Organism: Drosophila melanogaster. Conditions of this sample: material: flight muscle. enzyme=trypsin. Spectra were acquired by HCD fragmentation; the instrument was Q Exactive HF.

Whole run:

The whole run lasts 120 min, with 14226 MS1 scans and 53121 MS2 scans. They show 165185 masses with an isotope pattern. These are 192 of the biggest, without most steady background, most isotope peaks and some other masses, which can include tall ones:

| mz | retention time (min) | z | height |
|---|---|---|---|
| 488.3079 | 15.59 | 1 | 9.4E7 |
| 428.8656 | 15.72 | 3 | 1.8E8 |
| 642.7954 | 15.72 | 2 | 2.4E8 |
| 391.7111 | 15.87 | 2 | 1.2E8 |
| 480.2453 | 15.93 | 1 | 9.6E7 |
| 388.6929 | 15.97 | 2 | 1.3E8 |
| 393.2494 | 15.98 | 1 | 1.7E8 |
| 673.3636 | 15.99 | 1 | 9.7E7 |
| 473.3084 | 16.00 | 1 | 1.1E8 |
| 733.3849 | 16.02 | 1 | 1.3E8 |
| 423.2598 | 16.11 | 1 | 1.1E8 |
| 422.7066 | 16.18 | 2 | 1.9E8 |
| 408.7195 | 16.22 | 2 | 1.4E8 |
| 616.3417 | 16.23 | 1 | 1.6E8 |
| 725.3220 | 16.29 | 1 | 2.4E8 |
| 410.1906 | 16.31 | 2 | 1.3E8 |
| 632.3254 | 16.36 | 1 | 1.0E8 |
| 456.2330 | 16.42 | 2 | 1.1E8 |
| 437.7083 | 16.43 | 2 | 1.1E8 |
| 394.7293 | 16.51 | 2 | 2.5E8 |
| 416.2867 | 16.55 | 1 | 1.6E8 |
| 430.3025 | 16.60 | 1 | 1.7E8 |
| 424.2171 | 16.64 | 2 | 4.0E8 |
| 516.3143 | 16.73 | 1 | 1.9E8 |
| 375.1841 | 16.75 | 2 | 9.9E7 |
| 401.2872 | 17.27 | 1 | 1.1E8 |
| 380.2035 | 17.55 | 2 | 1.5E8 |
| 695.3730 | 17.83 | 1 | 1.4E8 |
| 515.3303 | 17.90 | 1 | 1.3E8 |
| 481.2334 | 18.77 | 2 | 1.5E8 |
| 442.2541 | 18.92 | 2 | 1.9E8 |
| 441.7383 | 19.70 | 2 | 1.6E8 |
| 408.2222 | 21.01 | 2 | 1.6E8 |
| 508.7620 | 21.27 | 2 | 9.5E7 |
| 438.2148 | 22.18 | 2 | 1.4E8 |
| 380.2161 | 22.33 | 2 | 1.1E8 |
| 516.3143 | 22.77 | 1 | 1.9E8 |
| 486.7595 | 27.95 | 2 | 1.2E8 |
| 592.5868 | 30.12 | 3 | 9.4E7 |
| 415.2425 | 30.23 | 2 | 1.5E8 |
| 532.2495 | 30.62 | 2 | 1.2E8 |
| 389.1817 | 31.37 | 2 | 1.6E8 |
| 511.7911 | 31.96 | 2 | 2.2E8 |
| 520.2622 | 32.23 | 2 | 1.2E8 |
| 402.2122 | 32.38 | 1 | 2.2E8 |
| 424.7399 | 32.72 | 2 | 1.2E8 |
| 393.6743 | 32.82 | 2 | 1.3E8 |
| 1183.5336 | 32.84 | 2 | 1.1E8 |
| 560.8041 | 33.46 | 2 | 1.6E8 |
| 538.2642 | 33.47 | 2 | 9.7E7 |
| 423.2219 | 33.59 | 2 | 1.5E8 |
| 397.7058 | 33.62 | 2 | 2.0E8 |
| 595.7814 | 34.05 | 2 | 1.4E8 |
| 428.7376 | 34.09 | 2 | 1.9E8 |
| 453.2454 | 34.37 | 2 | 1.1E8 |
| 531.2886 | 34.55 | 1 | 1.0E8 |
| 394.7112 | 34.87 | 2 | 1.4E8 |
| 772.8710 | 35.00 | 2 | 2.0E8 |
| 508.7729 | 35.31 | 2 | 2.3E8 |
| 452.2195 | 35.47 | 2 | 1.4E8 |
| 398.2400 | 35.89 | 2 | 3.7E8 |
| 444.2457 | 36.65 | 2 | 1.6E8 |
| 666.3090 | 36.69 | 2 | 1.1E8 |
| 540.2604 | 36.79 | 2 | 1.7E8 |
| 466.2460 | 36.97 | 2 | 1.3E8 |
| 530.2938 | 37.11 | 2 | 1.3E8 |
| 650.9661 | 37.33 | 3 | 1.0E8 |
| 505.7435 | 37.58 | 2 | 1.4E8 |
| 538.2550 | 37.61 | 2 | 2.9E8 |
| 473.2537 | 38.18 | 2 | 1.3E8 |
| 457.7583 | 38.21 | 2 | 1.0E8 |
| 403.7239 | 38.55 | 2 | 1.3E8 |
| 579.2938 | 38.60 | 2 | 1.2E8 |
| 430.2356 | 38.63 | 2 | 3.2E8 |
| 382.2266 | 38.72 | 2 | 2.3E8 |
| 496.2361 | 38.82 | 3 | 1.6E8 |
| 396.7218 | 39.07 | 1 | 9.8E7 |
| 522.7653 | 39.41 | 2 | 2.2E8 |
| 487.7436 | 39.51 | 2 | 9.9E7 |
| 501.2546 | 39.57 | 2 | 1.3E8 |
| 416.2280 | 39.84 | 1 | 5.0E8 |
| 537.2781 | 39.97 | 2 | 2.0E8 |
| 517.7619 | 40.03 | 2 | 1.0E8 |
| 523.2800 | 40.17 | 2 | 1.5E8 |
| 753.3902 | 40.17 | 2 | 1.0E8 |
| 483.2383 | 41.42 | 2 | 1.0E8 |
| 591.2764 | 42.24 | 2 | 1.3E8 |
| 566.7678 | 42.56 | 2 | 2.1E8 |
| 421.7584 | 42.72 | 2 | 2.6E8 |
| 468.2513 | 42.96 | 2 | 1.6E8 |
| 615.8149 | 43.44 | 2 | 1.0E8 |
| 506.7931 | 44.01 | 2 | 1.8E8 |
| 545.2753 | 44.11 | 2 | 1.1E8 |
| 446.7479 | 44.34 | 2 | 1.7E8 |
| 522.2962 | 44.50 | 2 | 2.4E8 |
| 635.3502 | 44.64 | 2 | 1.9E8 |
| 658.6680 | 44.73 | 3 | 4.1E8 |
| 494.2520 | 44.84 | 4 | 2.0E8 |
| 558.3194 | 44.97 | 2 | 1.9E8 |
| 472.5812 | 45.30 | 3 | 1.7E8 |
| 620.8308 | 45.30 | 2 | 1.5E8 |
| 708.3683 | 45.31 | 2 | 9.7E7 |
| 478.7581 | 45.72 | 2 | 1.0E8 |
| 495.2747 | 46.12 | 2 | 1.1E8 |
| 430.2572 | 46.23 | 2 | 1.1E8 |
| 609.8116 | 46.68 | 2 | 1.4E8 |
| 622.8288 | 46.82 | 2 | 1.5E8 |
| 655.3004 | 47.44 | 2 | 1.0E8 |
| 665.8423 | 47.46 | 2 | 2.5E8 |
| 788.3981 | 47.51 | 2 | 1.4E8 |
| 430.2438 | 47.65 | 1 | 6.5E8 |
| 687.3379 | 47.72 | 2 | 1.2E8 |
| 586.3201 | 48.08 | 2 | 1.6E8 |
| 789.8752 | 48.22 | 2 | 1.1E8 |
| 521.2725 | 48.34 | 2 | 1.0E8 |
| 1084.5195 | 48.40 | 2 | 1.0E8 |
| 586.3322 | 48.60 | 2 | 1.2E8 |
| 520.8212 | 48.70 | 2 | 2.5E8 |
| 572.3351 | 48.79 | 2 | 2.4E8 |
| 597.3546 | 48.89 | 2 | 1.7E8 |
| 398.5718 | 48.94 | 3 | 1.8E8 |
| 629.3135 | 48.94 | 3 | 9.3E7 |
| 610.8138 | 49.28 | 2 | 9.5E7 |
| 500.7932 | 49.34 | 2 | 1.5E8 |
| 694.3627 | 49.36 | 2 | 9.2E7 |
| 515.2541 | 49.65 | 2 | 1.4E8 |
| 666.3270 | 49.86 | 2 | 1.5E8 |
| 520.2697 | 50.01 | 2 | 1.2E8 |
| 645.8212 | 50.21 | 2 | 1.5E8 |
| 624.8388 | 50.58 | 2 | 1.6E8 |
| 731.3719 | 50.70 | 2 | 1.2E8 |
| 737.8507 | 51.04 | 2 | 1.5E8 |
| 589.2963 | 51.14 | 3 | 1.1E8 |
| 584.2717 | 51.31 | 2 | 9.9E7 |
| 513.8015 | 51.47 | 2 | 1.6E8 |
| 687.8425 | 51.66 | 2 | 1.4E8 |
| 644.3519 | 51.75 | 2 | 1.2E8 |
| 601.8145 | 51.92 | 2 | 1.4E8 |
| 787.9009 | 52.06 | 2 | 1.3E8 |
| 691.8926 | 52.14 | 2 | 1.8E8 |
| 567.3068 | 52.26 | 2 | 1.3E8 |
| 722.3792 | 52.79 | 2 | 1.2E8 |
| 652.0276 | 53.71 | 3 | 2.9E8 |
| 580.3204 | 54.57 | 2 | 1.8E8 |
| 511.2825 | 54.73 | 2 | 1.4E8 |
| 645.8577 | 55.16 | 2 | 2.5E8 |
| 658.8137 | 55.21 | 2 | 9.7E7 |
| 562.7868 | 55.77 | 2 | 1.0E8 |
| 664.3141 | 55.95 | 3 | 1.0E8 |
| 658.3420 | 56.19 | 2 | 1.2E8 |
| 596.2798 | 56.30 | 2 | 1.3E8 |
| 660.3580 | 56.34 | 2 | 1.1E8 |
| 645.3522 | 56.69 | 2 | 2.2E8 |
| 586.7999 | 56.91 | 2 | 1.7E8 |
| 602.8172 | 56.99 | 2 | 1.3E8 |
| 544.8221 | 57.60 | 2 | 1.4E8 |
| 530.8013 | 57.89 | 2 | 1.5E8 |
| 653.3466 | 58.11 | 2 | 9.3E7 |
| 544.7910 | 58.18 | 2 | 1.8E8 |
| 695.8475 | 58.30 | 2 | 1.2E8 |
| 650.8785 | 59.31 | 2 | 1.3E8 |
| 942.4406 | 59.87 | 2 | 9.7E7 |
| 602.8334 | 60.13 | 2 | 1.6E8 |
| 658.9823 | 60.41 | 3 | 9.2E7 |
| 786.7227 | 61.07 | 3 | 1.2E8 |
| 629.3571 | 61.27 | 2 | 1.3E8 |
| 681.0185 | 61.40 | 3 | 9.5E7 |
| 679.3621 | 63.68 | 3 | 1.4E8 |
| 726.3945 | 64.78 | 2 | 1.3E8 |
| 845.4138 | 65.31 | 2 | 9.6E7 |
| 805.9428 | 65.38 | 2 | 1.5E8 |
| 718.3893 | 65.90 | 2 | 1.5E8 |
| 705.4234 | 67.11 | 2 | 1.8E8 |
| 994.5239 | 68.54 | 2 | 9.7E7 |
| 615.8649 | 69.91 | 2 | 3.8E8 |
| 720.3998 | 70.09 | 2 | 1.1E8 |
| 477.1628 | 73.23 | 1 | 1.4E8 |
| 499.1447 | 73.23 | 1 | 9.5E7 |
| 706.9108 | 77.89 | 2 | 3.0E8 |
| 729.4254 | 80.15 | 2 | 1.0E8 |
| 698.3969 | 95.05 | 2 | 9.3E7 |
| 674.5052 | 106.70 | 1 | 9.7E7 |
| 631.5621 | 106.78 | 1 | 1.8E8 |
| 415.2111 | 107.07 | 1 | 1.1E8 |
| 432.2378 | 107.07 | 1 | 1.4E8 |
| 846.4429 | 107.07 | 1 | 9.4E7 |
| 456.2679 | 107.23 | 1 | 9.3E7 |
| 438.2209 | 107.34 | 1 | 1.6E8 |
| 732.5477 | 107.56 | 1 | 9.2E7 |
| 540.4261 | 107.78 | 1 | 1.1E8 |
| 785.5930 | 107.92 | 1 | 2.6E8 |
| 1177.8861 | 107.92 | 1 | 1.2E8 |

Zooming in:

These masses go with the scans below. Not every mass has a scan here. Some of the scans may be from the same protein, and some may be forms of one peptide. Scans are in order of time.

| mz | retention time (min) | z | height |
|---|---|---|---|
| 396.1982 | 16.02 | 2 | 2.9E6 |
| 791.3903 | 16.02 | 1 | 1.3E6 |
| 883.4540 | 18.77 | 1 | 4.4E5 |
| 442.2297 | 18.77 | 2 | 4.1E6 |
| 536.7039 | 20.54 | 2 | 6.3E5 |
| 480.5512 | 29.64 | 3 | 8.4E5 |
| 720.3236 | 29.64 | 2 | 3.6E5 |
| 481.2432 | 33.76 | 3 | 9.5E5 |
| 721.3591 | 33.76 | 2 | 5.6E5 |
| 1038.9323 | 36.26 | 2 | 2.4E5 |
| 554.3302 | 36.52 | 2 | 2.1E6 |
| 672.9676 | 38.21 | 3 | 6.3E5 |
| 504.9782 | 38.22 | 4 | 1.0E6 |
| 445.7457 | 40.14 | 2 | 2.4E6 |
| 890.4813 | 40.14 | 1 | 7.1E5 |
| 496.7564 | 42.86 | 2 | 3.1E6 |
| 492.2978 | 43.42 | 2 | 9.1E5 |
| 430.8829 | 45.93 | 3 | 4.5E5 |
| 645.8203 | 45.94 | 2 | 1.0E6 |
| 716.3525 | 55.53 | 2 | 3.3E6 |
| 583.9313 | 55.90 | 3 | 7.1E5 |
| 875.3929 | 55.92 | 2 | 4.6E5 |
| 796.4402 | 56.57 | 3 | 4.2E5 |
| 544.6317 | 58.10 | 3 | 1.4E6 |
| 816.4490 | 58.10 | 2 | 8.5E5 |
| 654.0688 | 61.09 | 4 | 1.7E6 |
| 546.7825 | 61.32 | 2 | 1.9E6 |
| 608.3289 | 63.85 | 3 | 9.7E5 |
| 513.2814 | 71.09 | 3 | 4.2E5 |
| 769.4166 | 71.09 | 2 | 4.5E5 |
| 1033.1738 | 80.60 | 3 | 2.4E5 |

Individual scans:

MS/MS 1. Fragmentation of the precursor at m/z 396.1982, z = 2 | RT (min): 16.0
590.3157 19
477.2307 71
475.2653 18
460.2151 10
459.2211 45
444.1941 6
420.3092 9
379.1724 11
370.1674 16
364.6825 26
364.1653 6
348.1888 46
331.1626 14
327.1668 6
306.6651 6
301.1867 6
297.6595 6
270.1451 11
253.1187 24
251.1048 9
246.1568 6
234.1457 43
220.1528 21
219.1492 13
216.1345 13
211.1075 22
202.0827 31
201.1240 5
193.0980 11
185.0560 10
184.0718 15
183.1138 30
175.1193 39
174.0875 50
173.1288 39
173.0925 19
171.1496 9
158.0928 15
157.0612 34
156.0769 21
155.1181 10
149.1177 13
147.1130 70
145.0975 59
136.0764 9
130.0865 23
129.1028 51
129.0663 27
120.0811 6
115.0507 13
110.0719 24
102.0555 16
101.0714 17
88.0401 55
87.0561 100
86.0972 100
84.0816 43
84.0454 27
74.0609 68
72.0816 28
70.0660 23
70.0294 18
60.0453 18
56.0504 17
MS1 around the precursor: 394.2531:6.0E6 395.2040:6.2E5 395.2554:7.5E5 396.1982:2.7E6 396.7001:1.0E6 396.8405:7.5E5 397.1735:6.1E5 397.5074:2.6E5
Peak identities: 147.11 = y1, 234.15 = y2, 348.19 = y3, 477.23 = y4, 590.32 = y5, 202.08 = b2, 129.10 = y1-H2O, 130.09 = y1-NH3, 216.13 = y2-H2O, 331.16 = y3-NH3, 459.22 = y4-H2O, 184.07 = b2-H2O, 185.06 = b2-NH3, 87.06 = a1, 174.09 = a2, 60.05 = imm(S), 84.05 = imm(E-H2O), 84.08 = imm(K-NH3), 86.10 = imm(L/I), 102.06 = imm(E)
Proposed peptides: {"NSIENSK": "very high, 99%"}
Protein: Glycine cleavage system P protein (Gldc, Q9VH09)

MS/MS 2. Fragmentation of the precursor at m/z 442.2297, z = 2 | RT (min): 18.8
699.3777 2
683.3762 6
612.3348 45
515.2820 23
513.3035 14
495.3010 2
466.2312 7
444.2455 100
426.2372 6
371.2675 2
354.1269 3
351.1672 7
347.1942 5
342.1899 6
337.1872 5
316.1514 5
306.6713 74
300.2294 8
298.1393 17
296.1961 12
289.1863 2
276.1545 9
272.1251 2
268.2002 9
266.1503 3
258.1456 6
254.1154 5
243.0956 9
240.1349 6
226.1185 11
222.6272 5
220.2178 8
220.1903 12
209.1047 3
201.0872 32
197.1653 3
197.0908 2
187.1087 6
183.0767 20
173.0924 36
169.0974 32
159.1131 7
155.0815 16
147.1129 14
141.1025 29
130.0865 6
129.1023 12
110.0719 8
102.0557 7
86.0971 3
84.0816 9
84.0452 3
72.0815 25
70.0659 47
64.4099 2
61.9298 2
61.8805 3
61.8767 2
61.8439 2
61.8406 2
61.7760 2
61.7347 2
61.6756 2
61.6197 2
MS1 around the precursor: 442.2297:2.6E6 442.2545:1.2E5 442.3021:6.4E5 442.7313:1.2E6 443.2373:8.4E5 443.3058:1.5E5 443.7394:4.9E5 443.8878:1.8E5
Peak identities: 147.11 = y1, 276.15 = y2, 347.19 = y3, 444.25 = y4, 222.63 = y4++, 515.28 = y5, 258.15 = y5++, 612.33 = y6, 306.67 = y6++, 683.38 = y7, 342.19 = y7++, 201.09 = b2, 272.13 = b3, 129.10 = y1-H2O, 130.09 = y1-NH3, 426.24 = y4-H2O, 183.08 = b2-H2O, 254.12 = b3-H2O, 351.17 = b4-H2O, 102.06 = a1, 173.09 = a2, 141.10 = internal AP-CO, 169.10 = internal AP, 240.13 = internal AAP, 266.15 = internal PAP, 298.14 = internal PAE, 337.19 = internal APAP, 466.23 = internal PAPAE, 70.07 = imm(P), 84.05 = imm(E-H2O), 84.08 = imm(K-NH3)
Proposed peptides: {"EAAPAPAEK": "very high, 99%"}
Protein: Aspartyl beta-hydroxylase, isoform H (Asph, A0A0B4K7C1)

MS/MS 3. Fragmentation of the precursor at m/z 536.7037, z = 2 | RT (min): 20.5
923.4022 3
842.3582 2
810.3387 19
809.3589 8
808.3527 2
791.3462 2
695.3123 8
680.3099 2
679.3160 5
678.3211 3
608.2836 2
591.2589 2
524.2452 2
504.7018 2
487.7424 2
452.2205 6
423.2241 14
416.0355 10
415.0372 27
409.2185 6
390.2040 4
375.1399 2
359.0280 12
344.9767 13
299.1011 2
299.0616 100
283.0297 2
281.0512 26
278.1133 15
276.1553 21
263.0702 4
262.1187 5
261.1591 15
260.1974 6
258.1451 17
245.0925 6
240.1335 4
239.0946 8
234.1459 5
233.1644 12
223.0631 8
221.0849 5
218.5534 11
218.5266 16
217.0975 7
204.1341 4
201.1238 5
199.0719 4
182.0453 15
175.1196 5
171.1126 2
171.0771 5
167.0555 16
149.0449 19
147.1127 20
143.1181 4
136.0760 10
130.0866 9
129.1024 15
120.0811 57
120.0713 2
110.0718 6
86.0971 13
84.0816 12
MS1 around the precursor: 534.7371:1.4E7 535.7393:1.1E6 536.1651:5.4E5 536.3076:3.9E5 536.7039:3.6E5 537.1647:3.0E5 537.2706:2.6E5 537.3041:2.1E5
Peak identities: 175.12 = y1, 409.22 = y3, 524.25 = y4, 695.31 = y6, 810.34 = y7, 263.07 = b2, 199.07 = b2-CH4SO, 504.70 = precursor-CH4SO++, 136.08 = imm(Y)
Proposed peptides: {"DM(ox)DGNDAYR": "high, 90%"}
Protein: Glycine cleavage system P protein (Gldc, Q9VH09)

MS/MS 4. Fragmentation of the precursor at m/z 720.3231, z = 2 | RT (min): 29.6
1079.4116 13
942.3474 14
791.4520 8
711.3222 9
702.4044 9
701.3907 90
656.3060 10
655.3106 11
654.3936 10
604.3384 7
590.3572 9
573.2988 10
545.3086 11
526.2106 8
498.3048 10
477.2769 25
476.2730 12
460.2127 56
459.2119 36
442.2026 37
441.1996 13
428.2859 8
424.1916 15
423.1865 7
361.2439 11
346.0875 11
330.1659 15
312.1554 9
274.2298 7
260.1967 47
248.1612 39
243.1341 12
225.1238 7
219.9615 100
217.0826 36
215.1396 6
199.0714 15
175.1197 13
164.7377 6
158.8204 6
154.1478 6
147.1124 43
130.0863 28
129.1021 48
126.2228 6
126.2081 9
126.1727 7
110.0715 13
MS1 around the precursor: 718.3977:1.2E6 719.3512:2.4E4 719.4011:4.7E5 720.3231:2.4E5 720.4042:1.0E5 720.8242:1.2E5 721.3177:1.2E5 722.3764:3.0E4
Peak identities: 147.11 = y1, 248.16 = y2, 361.24 = y3, 498.30 = y4, 654.39 = y6, 791.45 = y7, 346.09 = b3, 942.35 = b9, 1079.41 = b10, 129.10 = y1-H2O, 130.09 = y1-NH3, 711.32 = precursor-H2O++, 110.07 = imm(H)
Proposed peptides: {"DDDESSHGVHITK": "very high, 99%"}
Protein: Aspartyl beta-hydroxylase, isoform H (Asph, A0A0B4K7C1)

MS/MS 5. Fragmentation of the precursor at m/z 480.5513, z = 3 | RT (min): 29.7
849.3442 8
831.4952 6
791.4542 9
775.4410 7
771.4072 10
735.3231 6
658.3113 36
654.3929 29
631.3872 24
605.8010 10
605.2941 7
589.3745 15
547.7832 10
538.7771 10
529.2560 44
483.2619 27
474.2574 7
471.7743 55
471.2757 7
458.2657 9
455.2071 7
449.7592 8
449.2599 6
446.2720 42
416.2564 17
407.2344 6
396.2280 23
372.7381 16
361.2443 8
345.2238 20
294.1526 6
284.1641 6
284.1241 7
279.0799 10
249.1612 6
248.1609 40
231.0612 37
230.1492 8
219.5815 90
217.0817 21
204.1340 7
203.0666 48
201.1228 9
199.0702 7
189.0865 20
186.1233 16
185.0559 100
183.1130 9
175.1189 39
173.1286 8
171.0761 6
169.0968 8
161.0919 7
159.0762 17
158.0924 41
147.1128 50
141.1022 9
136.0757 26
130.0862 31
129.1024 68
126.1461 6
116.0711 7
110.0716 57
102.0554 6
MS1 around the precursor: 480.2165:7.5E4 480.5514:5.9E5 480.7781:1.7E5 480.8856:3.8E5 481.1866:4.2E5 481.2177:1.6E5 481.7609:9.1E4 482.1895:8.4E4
Same neutral mass as scan 4, in a different charge state and at about the same time. Shared peaks include scan 4's y1, y2, y3, y6 and y7.
Peak identities: 147.11 = y1, 248.16 = y2, 361.24 = y3, 654.39 = y6, 791.45 = y7, 396.23 = y7++, 483.26 = y9++, 547.78 = y10++, 605.29 = y11++, 231.06 = b2, 129.10 = y1-H2O, 130.09 = y1-NH3, 230.15 = y2-H2O, 116.07 = y2-NH3++, 474.26 = y9-H2O++, 538.78 = y10-H2O++, 203.07 = a2, 102.06 = imm(E), 110.07 = imm(H), 605.80 = y11++ M+1
Proposed peptides: {"DDDESSHGVHITK": "very high, 99%"}
Protein: Aspartyl beta-hydroxylase, isoform H (Asph, A0A0B4K7C1)

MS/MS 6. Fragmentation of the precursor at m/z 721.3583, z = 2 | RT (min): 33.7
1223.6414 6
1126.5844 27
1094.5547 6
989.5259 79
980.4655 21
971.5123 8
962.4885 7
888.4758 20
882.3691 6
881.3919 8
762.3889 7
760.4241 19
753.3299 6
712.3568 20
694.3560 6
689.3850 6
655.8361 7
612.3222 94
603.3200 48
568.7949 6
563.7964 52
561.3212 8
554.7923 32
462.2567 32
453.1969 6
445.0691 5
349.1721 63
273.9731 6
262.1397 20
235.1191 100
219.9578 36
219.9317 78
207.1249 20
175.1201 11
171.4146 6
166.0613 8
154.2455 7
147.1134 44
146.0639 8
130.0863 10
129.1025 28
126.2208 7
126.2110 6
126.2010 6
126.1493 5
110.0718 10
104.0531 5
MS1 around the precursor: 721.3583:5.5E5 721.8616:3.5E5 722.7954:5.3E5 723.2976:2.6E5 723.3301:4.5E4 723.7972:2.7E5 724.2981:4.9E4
Peak identities: 147.11 = y1, 262.14 = y2, 349.17 = y3, 462.26 = y4, 561.32 = y5, 689.39 = y6, 760.42 = y7, 888.48 = y8, 989.53 = y9, 1126.58 = y10, 563.80 = y10++, 1223.64 = y11, 612.32 = y11++, 655.84 = y12++, 453.20 = b4, 753.33 = b7, 881.39 = b8, 980.47 = b9, 129.10 = y1-H2O, 130.09 = y1-NH3, 971.51 = y9-H2O, 554.79 = y10-H2O++, 603.32 = y11-H2O++, 712.36 = precursor-H2O++, 207.12 = internal PH-CO, 235.12 = internal PH, 104.05 = imm(M), 110.07 = imm(H)
Proposed peptides: {"MSPHTQAQVISDK": "very high, 99%"}
Protein: Glycine cleavage system P protein (Gldc, Q9VH09)

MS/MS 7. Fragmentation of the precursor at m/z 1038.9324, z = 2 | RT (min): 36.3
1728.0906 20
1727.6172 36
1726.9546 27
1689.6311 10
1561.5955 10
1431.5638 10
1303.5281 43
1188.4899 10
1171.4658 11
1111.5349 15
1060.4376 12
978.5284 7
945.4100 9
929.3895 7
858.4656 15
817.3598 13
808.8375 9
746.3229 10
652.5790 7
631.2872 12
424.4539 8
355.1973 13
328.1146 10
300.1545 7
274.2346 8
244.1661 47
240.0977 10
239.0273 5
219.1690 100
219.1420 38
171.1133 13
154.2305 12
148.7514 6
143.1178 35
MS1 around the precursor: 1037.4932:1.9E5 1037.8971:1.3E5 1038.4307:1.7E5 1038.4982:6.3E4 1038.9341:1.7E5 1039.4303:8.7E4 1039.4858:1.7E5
Peak identities: 244.17 = y2, 631.29 = y5, 746.32 = y6, 817.36 = y7, 945.41 = y8, 1060.44 = y9, 1188.49 = y10, 1303.53 = y11, 1431.56 = y12, 171.11 = b2, 300.15 = b3, 355.20 = y3-H2O, 1171.47 = y10-NH3, 143.12 = a2
Proposed peptides: {"AVESEEQDQDQADEEEPK selected as M+1": "very high, 99%"}
Protein: Aspartyl beta-hydroxylase, isoform H (Asph, A0A0B4K7C1)

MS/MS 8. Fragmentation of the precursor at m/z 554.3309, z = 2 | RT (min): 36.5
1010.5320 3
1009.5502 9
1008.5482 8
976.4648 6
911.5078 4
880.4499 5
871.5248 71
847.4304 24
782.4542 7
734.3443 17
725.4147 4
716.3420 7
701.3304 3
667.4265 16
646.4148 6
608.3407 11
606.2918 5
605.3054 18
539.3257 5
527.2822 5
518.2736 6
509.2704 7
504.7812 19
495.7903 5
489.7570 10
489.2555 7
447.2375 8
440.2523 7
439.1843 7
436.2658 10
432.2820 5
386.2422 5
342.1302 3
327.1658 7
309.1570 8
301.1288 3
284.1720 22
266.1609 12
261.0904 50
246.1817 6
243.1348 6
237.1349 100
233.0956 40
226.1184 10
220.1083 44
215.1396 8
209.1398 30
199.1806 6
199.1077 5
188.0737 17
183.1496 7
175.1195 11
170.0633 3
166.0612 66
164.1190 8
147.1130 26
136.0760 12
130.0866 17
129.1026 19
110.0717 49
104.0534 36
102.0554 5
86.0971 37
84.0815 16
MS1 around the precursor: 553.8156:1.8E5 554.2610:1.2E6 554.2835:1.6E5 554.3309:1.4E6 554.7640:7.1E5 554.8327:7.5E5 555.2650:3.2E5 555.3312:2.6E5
Peak identities: 147.11 = y1, 246.18 = y2, 432.28 = y4, 646.41 = y6, 871.52 = y8, 436.27 = y8++, 237.13 = b2, 129.10 = y1-H2O, 130.09 = y1-NH3, 495.79 = y9-H2O++, 209.14 = a2, 309.16 = internal PQT-H2O, 327.17 = internal PQT, 440.25 = internal PQTL, 527.28 = internal PQTLS, 84.08 = imm(K-NH3), 86.10 = imm(L/I), 110.07 = imm(H)
Proposed peptides: {"VHPQTLSVVK": "very high, 99%"}
Protein: Glycine cleavage system P protein (Gldc, Q9VH09)

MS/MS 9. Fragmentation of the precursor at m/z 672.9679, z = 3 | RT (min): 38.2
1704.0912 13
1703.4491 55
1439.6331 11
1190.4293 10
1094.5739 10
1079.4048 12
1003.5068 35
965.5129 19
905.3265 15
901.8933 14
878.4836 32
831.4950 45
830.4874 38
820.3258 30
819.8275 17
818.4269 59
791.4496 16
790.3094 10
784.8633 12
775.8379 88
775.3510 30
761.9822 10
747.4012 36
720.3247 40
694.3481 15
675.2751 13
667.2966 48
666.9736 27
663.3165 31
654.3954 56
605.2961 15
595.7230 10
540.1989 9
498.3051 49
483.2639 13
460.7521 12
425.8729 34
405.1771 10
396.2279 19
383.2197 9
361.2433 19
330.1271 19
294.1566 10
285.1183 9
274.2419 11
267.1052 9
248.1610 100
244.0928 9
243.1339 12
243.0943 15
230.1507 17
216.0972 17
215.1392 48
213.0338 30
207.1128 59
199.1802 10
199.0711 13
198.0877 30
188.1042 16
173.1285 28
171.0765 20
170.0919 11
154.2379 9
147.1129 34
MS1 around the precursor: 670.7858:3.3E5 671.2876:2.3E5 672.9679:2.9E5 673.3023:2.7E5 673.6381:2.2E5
Relative to scan 5, the neutral mass is about 577.25 Da heavier. The peaks in common include that scan's y1, y2, y3, y6, y7, y7++, y9++ and y11++.
Peak identities: 147.11 = y1, 248.16 = y2, 361.24 = y3, 498.31 = y4, 654.40 = y6, 791.45 = y7, 396.23 = y7++, 878.48 = y8, 965.51 = y9, 483.26 = y9++, 1094.57 = y10, 605.30 = y11++, 1439.63 = y13, 720.32 = y13++, 216.10 = b2, 230.15 = y2-H2O, 775.35 = y14-H2O++, 775.84 = y14-NH3++, 198.09 = b2-H2O, 199.07 = b2-NH3, 285.12 = b3-H2O, 675.28 = b6-H2O, 790.31 = b7-H2O, 905.33 = b8-H2O, 819.83 = b15-H2O++, 820.33 = b15-NH3++, 188.10 = a2, 666.97 = precursor-H2O+++, 667.30 = precursor-NH3+++, 215.14 = internal IT, 244.09 = internal QD, 294.16 = internal HGV
Proposed peptides: {"QSSFQDDDESSHGVHITK": "very high, 99%"}
Protein: Aspartyl beta-hydroxylase, isoform H (Asph, A0A0B4K7C1)

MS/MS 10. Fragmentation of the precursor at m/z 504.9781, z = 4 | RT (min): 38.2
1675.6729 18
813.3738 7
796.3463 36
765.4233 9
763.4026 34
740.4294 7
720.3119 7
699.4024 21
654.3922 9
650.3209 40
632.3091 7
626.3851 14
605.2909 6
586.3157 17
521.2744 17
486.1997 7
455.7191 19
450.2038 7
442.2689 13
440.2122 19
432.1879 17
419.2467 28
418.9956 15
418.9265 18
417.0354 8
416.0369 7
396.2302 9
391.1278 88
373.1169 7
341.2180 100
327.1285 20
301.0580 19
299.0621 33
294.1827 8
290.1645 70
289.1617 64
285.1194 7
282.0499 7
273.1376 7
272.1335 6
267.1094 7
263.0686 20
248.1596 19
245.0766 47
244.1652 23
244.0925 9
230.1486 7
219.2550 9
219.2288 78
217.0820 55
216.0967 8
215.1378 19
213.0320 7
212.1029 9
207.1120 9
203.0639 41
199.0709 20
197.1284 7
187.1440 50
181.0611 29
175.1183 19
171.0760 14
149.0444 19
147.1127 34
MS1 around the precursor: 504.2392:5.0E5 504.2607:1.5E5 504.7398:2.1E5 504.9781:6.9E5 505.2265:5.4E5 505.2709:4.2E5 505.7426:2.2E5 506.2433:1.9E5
Same neutral mass as scan 9, in a different charge state and at about the same time. Recurring here: that scan's b2, y1, y2, y6, y7++, y11++ and y13++.
Peak identities: 147.11 = y1, 248.16 = y2, 654.39 = y6, 396.23 = y7++, 605.29 = y11++, 720.31 = y13++, 216.10 = b2, 450.20 = b4, 230.15 = y2-H2O, 199.07 = b2-NH3, 285.12 = b3-H2O, 432.19 = b4-H2O
Proposed peptides: {"QSSFQDDDESSHGVHITK": "high, 90%"}
Protein: Aspartyl beta-hydroxylase, isoform H (Asph, A0A0B4K7C1)

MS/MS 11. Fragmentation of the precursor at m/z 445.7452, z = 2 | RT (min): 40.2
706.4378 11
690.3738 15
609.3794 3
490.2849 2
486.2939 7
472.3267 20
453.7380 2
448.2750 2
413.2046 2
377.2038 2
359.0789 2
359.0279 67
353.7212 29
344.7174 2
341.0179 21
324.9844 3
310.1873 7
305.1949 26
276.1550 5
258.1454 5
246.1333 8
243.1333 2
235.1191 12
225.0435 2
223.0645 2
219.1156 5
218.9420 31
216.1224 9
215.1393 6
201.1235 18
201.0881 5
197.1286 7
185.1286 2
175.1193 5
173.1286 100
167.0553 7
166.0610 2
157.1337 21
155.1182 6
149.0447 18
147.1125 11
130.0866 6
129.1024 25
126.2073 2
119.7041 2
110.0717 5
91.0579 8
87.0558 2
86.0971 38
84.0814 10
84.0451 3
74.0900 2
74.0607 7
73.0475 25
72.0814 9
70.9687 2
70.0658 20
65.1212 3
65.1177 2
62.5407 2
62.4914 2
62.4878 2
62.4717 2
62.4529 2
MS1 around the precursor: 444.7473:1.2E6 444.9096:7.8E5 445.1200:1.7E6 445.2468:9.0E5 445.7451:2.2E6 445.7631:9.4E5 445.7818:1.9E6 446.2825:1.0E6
Peak identities: 147.11 = y1, 276.16 = y2, 377.20 = y3, 490.28 = y4, 690.37 = y6, 201.12 = b2, 129.10 = y1-H2O, 130.09 = y1-NH3, 258.15 = y2-H2O, 173.13 = a2, 74.06 = imm(T), 84.05 = imm(E-H2O), 84.08 = imm(K-NH3), 86.10 = imm(L/I)
Proposed peptides: {"SLAELTEK": "very high, 99%"}
Protein: Glycine cleavage system P protein (Gldc, Q9VH09)

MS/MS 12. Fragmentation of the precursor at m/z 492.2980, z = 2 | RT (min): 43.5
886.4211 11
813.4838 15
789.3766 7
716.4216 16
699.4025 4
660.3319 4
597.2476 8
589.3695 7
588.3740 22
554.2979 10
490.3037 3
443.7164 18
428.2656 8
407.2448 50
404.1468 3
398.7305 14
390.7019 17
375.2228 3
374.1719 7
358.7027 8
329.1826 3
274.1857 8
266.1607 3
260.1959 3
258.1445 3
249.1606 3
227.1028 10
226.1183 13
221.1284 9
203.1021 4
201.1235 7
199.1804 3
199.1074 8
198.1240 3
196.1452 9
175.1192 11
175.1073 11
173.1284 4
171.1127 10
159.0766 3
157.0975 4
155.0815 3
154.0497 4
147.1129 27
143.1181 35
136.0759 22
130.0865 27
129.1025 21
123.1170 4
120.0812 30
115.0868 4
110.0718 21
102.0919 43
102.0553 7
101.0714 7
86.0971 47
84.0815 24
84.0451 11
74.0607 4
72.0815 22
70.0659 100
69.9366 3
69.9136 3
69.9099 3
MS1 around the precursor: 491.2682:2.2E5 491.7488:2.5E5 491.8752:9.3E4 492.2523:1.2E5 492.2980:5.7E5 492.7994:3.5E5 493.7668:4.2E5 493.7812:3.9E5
Peak identities: 147.11 = y1, 260.20 = y2, 588.37 = y5, 716.42 = y6, 813.48 = y7, 407.24 = y7++, 171.11 = b2, 129.10 = y1-H2O, 130.09 = y1-NH3, 699.40 = y6-NH3, 398.73 = y7-NH3++, 143.12 = a2, 173.13 = internal SI-CO, 198.12 = internal PQ-CO, 201.12 = internal SI, 226.12 = internal PQ, 329.18 = internal QSI, 70.07 = imm(P), 72.08 = imm(V), 84.05 = imm(Q-NH3), 84.08 = imm(K-NH3), 86.10 = imm(L/I), 101.07 = imm(Q)
Proposed peptides: {"AVPQSIQLK": "very high, 98%"}
Protein: Glycine cleavage system P protein (Gldc, Q9VH09)

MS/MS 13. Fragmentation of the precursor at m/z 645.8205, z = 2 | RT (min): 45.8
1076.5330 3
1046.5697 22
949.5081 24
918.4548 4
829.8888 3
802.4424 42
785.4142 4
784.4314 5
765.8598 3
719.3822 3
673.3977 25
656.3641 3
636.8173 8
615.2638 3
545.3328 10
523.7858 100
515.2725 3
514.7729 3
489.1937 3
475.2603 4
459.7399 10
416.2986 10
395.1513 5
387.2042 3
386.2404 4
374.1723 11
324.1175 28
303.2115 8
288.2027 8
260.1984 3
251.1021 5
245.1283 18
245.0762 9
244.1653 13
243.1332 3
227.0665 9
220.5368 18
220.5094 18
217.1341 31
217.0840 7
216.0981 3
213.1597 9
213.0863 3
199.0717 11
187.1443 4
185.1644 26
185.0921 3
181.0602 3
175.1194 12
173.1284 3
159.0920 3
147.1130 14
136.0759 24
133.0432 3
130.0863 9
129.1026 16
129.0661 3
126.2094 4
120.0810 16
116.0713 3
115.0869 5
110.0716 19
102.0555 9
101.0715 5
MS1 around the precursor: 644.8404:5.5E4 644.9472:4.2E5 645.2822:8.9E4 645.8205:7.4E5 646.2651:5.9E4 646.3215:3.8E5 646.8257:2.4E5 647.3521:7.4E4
Peak identities: 147.11 = y1, 303.21 = y2, 416.30 = y3, 545.33 = y4, 673.40 = y5, 802.44 = y6, 949.51 = y7, 475.26 = y7++, 1046.57 = y8, 523.79 = y8++, 245.08 = b2, 489.19 = b4, 129.10 = y1-H2O, 130.09 = y1-NH3, 656.36 = y5-NH3, 784.43 = y6-H2O, 785.41 = y6-NH3, 514.77 = y8-H2O++, 515.27 = y8-NH3++, 227.07 = b2-H2O, 324.12 = b3-H2O, 102.06 = a1, 217.08 = a2, 636.82 = precursor-H2O++, 185.09 = internal DP-CO, 213.09 = internal DP, 217.13 = internal PF-CO, 243.13 = internal EL, 245.13 = internal PF, 374.17 = internal PFE, 101.07 = imm(Q), 120.08 = imm(F)
Proposed peptides: {"EDPFEQELRK": "very high, 99%"}
Protein: Aspartyl beta-hydroxylase, isoform H (Asph, A0A0B4K7C1)

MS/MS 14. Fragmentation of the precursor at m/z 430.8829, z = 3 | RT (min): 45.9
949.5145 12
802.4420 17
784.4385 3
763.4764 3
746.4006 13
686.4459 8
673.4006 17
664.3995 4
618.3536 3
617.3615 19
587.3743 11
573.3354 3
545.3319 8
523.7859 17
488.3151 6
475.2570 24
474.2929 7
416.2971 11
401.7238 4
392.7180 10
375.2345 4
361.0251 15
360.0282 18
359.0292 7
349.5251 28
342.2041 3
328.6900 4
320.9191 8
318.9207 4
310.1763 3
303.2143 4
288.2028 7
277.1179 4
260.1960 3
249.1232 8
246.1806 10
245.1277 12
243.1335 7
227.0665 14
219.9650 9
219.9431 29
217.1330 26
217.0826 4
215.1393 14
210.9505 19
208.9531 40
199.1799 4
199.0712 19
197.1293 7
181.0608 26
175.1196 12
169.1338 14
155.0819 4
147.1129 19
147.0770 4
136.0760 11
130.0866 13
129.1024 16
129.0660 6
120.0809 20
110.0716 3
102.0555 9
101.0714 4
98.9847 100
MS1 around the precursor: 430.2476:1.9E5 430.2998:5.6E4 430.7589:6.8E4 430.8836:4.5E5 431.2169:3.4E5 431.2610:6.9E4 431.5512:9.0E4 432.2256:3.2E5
The same neutral mass as scan 13, at another charge and at about the same time. Shared peaks include scan 13's y1, y2, y3, y5, y6, y7, y7++ and y8++.
Peak identities: 147.11 = y1, 303.21 = y2, 416.30 = y3, 673.40 = y5, 802.44 = y6, 401.72 = y6++, 949.51 = y7, 475.26 = y7++, 523.79 = y8++, 349.53 = y8+++, 129.10 = y1-H2O, 130.09 = y1-NH3, 328.69 = y5-NH3++, 784.44 = y6-H2O, 392.72 = y6-H2O++, 227.07 = b2-H2O, 102.06 = a1, 217.08 = a2, 101.07 = imm(Q), 120.08 = imm(F)
Proposed peptides: {"EDPFEQELRK": "very high, 99%"}
Protein: Aspartyl beta-hydroxylase, isoform H (Asph, A0A0B4K7C1)

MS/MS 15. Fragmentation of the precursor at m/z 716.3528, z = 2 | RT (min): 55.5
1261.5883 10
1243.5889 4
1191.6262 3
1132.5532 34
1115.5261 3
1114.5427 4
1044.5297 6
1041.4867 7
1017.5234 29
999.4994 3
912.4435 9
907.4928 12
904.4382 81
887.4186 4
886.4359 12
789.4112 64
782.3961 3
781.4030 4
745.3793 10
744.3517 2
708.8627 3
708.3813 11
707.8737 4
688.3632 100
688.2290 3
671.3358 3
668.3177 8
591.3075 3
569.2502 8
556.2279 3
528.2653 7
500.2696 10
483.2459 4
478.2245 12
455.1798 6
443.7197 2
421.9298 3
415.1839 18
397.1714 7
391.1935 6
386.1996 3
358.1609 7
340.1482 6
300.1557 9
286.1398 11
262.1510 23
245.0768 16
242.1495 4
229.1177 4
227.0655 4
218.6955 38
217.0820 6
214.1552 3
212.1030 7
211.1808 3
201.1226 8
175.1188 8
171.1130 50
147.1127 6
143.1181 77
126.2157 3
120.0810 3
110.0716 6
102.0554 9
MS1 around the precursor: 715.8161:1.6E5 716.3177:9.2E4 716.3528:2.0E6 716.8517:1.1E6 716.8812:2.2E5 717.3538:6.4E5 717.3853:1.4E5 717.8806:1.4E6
Peak identities: 175.12 = y1, 262.15 = y2, 391.19 = y3, 478.22 = y4, 591.31 = y5, 688.36 = y6, 789.41 = y7, 904.44 = y8, 1017.52 = y9, 1132.55 = y10, 1261.59 = y11, 171.11 = b2, 300.16 = b3, 415.18 = b4, 528.27 = b5, 671.34 = y6-NH3, 386.20 = y7-H2O++, 886.44 = y8-H2O, 887.42 = y8-NH3, 443.72 = y8-H2O++, 1114.54 = y10-H2O, 1115.53 = y10-NH3, 1243.59 = y11-H2O, 397.17 = b4-H2O, 143.12 = a2, 500.27 = a5, 201.12 = internal LS, 217.08 = internal DT, 227.07 = internal ED-H2O, 229.12 = internal DL, 245.08 = internal ED, 340.15 = internal LED-H2O, 358.16 = internal LED, 102.06 = imm(E)
Proposed peptides: {"GLEDLDTPLSESR": "very high, 99%"}
Protein: Aspartyl beta-hydroxylase, isoform H (Asph, A0A0B4K7C1)

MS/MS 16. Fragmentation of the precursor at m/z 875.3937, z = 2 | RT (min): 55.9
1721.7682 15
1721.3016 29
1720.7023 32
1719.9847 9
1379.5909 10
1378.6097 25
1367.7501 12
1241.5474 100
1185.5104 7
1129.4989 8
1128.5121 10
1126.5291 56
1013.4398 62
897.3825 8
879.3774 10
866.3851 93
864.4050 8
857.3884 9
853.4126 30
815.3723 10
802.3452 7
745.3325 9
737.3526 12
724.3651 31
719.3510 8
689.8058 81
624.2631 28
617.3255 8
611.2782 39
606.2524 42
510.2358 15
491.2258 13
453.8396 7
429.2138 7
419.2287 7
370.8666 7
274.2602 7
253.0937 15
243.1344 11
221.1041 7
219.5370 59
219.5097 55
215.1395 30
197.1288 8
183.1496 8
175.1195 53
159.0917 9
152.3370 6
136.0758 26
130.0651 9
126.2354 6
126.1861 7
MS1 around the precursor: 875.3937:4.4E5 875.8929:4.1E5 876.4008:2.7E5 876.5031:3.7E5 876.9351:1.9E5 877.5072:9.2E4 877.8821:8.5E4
Peak identities: 175.12 = y1, 510.24 = y4, 611.28 = y5, 724.37 = y6, 853.41 = y7, 1013.44 = y8, 1126.53 = y9, 1241.55 = y10, 1378.61 = y11, 689.81 = y11++, 243.13 = b2, 624.26 = b5, 737.35 = b6, 897.38 = b7, 745.33 = y12-H2O++, 802.35 = y13-NH3++, 491.23 = b4-H2O, 606.25 = b5-H2O, 879.38 = b7-H2O, 215.14 = a2, 866.39 = precursor-H2O++, 253.09 = internal HD, 136.08 = imm(Y)
Proposed peptides: {"ELEHDLC(cam)EITGYDR": "very high, 99%"}
Protein: Glycine cleavage system P protein (Gldc, Q9VH09)

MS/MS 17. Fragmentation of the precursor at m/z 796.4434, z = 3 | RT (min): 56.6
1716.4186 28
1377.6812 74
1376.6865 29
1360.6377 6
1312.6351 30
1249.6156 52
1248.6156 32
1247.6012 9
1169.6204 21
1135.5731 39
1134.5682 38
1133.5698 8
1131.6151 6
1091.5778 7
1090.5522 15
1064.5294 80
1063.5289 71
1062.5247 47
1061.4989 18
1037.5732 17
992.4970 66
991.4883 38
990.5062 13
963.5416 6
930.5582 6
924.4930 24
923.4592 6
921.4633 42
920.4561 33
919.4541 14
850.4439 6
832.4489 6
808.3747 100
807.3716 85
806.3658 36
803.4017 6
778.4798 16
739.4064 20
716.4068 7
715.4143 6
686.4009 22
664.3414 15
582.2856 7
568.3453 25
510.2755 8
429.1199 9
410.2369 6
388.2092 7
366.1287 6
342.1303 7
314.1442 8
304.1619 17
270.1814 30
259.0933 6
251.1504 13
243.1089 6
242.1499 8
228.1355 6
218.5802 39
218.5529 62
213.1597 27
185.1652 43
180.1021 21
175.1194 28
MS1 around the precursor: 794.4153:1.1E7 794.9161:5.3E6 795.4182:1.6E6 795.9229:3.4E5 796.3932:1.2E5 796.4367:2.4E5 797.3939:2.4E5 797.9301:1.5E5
Peak identities: 739.41 = y6, 924.49 = y9, 1037.57 = y10, 251.15 = b2, 388.21 = b3, 963.54 = b8, 832.45 = b7-H2O
Proposed peptides: {"IHHFTLTLQTGVLGAGHEVINK selected as M+2": "high, 85%", "another sequence or form": "very low, 15%"}
Protein: Glycine cleavage system P protein (Gldc, Q9VH09)

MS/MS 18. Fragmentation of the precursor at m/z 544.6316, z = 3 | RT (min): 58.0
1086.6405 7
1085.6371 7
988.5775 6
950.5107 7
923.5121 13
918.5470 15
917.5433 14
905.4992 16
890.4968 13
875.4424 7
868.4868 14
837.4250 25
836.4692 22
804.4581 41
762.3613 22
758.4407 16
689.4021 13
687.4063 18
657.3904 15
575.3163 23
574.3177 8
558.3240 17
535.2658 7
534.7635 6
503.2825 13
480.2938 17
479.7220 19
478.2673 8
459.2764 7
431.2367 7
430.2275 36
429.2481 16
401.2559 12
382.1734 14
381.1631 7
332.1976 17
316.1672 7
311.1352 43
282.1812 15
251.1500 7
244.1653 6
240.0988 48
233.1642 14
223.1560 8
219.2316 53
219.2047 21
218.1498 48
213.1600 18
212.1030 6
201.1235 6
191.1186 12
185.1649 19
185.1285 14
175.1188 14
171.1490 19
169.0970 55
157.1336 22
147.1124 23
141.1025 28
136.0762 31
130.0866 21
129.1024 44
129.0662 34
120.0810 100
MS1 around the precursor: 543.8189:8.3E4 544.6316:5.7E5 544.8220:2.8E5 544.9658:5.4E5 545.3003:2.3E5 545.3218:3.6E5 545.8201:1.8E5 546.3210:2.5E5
Peak identities: 147.11 = y1, 218.15 = y2, 430.23 = y4, 558.32 = y5, 657.39 = y6, 804.46 = y7, 917.54 = y8, 459.28 = y8++, 988.58 = y9, 1085.64 = y10, 129.10 = y1-H2O, 130.09 = y1-NH3, 201.12 = y2-NH3, 240.10 = b2-H2O, 311.14 = b3-H2O, 382.17 = b4-H2O, 282.18 = internal PAI, 316.17 = internal AFP, 332.20 = internal AIF, 429.25 = internal FPAI, 120.08 = imm(F), 918.55 = y8 M+1, 1086.64 = y10 M+1
Proposed peptides: {"EQAAFPAIFVKPDAK": "very high, 99%"}
Protein: Glycine cleavage system P protein (Gldc, Q9VH09)

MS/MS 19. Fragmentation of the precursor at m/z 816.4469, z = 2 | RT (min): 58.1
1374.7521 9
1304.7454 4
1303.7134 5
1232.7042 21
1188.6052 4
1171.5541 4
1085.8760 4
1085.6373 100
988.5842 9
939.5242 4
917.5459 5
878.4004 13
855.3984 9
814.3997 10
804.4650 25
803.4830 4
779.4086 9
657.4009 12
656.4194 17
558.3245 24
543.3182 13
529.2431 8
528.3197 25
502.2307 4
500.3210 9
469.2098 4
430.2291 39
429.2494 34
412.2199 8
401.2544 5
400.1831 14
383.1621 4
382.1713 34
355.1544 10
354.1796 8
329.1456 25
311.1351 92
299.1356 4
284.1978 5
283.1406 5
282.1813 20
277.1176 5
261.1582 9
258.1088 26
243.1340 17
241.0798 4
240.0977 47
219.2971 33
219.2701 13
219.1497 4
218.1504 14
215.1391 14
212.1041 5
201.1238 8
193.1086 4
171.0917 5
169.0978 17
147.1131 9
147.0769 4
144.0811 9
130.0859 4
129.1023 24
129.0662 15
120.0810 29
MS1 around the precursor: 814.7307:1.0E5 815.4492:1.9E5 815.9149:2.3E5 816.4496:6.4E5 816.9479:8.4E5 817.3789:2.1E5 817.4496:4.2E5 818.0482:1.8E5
The same neutral mass as scan 18, at another charge and at about the same time. Shared peaks include scan 18's y1, y2, y4, y5, y7, y8, y9 and y10.
Peak identities: 147.11 = y1, 218.15 = y2, 430.23 = y4, 558.32 = y5, 804.47 = y7, 917.55 = y8, 988.58 = y9, 1085.64 = y10, 543.32 = y10++, 1232.70 = y11, 258.11 = b2, 329.15 = b3, 400.18 = b4, 129.10 = y1-H2O, 130.09 = y1-NH3, 201.12 = y2-NH3, 412.22 = y4-H2O, 240.10 = b2-H2O, 241.08 = b2-NH3, 311.14 = b3-H2O, 382.17 = b4-H2O, 529.24 = b5-H2O, 169.10 = internal PA, 261.16 = internal IF, 282.18 = internal PAI, 429.25 = internal FPAI, 528.32 = internal PAIFV, 120.08 = imm(F)
Proposed peptides: {"EQAAFPAIFVKPDAK": "very high, 99%"}
Protein: Glycine cleavage system P protein (Gldc, Q9VH09)

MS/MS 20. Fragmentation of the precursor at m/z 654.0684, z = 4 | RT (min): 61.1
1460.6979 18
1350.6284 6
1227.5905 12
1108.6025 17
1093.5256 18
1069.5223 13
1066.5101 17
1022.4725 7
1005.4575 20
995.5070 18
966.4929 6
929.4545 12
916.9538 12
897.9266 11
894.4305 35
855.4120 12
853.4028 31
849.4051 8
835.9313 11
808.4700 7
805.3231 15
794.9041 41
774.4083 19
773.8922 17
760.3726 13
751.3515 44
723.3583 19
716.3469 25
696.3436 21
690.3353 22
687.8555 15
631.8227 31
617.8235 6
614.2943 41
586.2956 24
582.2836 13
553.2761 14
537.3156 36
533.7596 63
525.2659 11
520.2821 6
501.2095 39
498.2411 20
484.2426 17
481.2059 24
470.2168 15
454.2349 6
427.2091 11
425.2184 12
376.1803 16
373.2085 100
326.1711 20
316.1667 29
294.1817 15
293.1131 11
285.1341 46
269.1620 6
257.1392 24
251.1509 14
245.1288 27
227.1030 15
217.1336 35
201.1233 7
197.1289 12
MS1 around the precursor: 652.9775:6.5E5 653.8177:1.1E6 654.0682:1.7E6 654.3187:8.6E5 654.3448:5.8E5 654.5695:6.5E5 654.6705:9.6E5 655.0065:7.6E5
Peak identities: 294.18 = y2, 425.22 = y3, 553.28 = y4, 690.34 = y5, 894.43 = y7, 1093.53 = y9, 1350.63 = y11, 285.13 = b2, 501.21 = b4, 614.29 = b5, 751.35 = b6, 376.18 = b6++, 498.24 = b8++, 1066.51 = b9, 533.76 = b9++, 582.28 = b10++, 631.82 = b11++, 696.34 = b12++, 760.37 = b13++, 1005.46 = y8-NH3, 716.35 = y12-H2O++, 257.14 = a2, 586.30 = a5, 723.36 = a6, 197.13 = internal PV, 217.13 = internal PF-CO, 245.13 = internal PF, 251.15 = internal IH, 316.17 = internal PFA, 326.17 = internal PVE, 470.22 = internal QGFH, 525.27 = internal PVEQA
Proposed peptides: {"HFTDIHPFAPVEQAQGFHQMFK selected as M+1": "very high, 99%"}
Protein: Glycine cleavage system P protein (Gldc, Q9VH09)

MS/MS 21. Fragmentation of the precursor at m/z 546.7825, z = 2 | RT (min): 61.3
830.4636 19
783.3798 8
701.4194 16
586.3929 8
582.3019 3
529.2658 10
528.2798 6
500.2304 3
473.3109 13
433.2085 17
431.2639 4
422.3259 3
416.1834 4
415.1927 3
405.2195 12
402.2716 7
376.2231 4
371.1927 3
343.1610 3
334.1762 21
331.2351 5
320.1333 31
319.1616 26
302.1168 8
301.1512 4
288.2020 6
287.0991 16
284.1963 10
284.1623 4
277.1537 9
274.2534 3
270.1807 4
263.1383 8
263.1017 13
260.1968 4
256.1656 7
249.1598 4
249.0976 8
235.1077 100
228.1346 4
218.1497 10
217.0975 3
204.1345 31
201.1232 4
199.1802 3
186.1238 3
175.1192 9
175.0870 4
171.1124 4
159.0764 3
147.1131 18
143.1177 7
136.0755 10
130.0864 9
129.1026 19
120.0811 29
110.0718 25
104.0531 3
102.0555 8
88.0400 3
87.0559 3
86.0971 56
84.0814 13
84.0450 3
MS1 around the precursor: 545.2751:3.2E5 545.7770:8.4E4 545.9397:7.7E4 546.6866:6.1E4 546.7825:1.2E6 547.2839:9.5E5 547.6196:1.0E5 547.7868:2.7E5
Peak identities: 147.11 = y1, 218.15 = y2, 331.24 = y3, 402.27 = y4, 473.31 = y5, 586.39 = y6, 701.42 = y7, 830.46 = y8, 263.10 = b2, 129.10 = y1-H2O, 130.09 = y1-NH3, 201.12 = y2-NH3, 88.04 = a1, 235.11 = a2, 256.17 = internal IAA, 371.19 = internal DIAA, 84.05 = imm(E-H2O), 84.08 = imm(K-NH3), 86.10 = imm(L/I), 102.06 = imm(E), 120.08 = imm(F)
Proposed peptides: {"DFEDIAALAK": "very high, 99%"}
Protein: Glycine cleavage system P protein (Gldc, Q9VH09)

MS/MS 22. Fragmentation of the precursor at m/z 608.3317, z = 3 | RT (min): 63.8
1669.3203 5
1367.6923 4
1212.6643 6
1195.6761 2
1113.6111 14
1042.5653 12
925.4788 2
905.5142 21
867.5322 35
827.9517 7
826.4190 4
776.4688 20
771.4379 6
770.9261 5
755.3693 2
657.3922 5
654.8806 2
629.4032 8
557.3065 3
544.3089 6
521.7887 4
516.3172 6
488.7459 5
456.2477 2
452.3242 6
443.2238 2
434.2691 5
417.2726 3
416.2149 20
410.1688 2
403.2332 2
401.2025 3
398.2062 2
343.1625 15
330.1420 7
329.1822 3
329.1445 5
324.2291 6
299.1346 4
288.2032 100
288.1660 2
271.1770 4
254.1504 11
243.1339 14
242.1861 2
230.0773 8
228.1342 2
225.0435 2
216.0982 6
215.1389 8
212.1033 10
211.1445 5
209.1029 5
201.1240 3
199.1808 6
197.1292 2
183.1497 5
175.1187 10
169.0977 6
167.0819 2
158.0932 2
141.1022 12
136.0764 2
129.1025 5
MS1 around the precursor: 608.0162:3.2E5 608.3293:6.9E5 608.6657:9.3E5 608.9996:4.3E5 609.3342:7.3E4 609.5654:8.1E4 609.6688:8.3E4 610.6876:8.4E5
Peak identities: 175.12 = y1, 288.20 = y2, 403.23 = y3, 516.32 = y4, 629.40 = y5, 776.47 = y6, 905.51 = y7, 1042.57 = y8, 521.79 = y8++, 1113.61 = y9, 557.31 = y9++, 1212.66 = y10, 770.93 = y13++, 827.95 = y14++, 169.10 = b2, 158.09 = y1-NH3, 271.18 = y2-NH3, 654.88 = y11-NH3++, 141.10 = a2, 209.10 = internal AH, 212.10 = internal PN, 216.10 = internal SQ, 299.13 = internal PNS, 329.18 = internal SQL, 330.14 = internal NSQ, 443.22 = internal NSQL
Proposed peptides: {"APNSQLVAHEFILDIR": "very high, 99%"}
Protein: Glycine cleavage system P protein (Gldc, Q9VH09)
Further peaks fit a co-eluting peptide: GTIEIINDVPILKPGDK [z=3] - 401.20 = b4, 416.21 = y4, 544.31 = y5, 657.39 = y6, 867.53 = y8, 1195.68 = y11

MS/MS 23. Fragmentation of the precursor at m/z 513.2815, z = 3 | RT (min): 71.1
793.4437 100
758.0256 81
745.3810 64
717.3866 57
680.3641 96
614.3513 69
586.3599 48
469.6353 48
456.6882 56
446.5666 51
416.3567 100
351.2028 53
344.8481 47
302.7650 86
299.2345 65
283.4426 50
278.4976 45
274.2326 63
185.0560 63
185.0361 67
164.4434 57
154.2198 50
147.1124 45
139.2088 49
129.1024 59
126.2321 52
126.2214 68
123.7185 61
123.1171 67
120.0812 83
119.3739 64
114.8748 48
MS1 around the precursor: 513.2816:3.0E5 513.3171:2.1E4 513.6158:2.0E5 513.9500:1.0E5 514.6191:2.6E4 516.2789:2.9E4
Peak identities: 147.11 = y1, 351.20 = y3, 680.36 = y6, 793.44 = y7, 614.35 = b6, 129.10 = y1-H2O, 120.08 = imm(F)
Proposed peptides: {"KTDVVAMLDTLGFK": "high, 90%"}
Protein: Glycine cleavage system P protein (Gldc, Q9VH09)

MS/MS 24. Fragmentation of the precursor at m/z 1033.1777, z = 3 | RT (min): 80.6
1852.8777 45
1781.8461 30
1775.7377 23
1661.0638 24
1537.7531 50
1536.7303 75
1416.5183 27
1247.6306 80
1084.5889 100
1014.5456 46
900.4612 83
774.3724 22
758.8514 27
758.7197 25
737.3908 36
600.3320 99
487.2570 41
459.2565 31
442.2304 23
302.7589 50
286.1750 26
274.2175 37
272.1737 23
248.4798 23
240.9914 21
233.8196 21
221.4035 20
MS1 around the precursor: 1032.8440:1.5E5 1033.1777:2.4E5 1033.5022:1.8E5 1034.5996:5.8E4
Peak identities: 600.33 = y6, 737.39 = y7, 900.46 = y8, 1084.59 = y10, 1247.63 = y11, 1536.73 = y14, 1781.85 = y16, 1852.88 = y17, 487.26 = b5, 459.26 = a5
Proposed peptides: {"ATSNIC(cam)TAQALLANMSAMYAIYHGPEGLK selected as M+1": "high, 90%"}
Protein: Glycine cleavage system P protein (Gldc, Q9VH09)

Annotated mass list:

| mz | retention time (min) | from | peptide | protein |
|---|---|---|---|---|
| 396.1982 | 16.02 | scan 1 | NSIENSK | Gldc |
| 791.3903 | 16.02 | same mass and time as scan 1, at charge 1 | NSIENSK | Gldc |
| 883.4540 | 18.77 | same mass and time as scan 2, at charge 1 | EAAPAPAEK | Asph |
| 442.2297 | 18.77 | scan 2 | EAAPAPAEK | Asph |
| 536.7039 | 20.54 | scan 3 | DM(ox)DGNDAYR | Gldc |
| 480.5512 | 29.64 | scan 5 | DDDESSHGVHITK | Asph |
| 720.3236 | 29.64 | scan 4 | DDDESSHGVHITK | Asph |
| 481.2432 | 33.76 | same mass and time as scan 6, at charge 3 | MSPHTQAQVISDK | Gldc |
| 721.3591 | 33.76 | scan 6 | MSPHTQAQVISDK | Gldc |
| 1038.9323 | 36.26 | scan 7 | AVESEEQDQDQADEEEPK selected as M+1 | Asph |
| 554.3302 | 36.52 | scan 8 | VHPQTLSVVK | Gldc |
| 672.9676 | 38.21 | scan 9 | QSSFQDDDESSHGVHITK | Asph |
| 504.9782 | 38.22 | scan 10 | QSSFQDDDESSHGVHITK | Asph |
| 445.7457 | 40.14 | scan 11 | SLAELTEK | Gldc |
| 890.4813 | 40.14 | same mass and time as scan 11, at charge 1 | SLAELTEK | Gldc |
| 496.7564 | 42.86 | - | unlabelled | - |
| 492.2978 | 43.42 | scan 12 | AVPQSIQLK | Gldc |
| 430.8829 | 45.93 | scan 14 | EDPFEQELRK | Asph |
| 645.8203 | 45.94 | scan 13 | EDPFEQELRK | Asph |
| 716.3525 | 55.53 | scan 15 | GLEDLDTPLSESR | Asph |
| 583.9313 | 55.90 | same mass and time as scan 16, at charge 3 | ELEHDLC(cam)EITGYDR | Gldc |
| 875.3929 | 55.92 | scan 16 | ELEHDLC(cam)EITGYDR | Gldc |
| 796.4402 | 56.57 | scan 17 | IHHFTLTLQTGVLGAGHEVINK selected as M+2 | Gldc |
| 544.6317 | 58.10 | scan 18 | EQAAFPAIFVKPDAK | Gldc |
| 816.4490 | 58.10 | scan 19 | EQAAFPAIFVKPDAK | Gldc |
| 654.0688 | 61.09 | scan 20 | HFTDIHPFAPVEQAQGFHQMFK selected as M+1 | Gldc |
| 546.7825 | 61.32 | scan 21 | DFEDIAALAK | Gldc |
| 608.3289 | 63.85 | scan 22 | APNSQLVAHEFILDIR | Gldc |
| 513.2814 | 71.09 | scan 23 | KTDVVAMLDTLGFK | Gldc |
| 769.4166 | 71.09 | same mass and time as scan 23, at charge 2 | KTDVVAMLDTLGFK | Gldc |
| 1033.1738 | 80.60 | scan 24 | ATSNIC(cam)TAQALLANMSAMYAIYHGPEGLK selected as M+1 | Gldc |

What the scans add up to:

- Scans 1, 3, 6, 8, 11, 12, 16, 17, 18, 19, 20, 21, 22, 23 and 24: 14 peptides of Glycine cleavage system P protein (Gldc, Q9VH09). These scans cover residues 46-76, 199-208, 249-258, 328-336, 351-379, 385-406, 482-488, 551-586, 829-844, 923-935 and 943-957 of its 985 residues.
- Scans 2, 4, 5, 7, 9, 10, 13, 14 and 15: 6 peptides of Aspartyl beta-hydroxylase, isoform H (Asph, A0A0B4K7C1). These scans cover residues 31-48, 94-106, 338-355 and 370-388 of its 803 residues.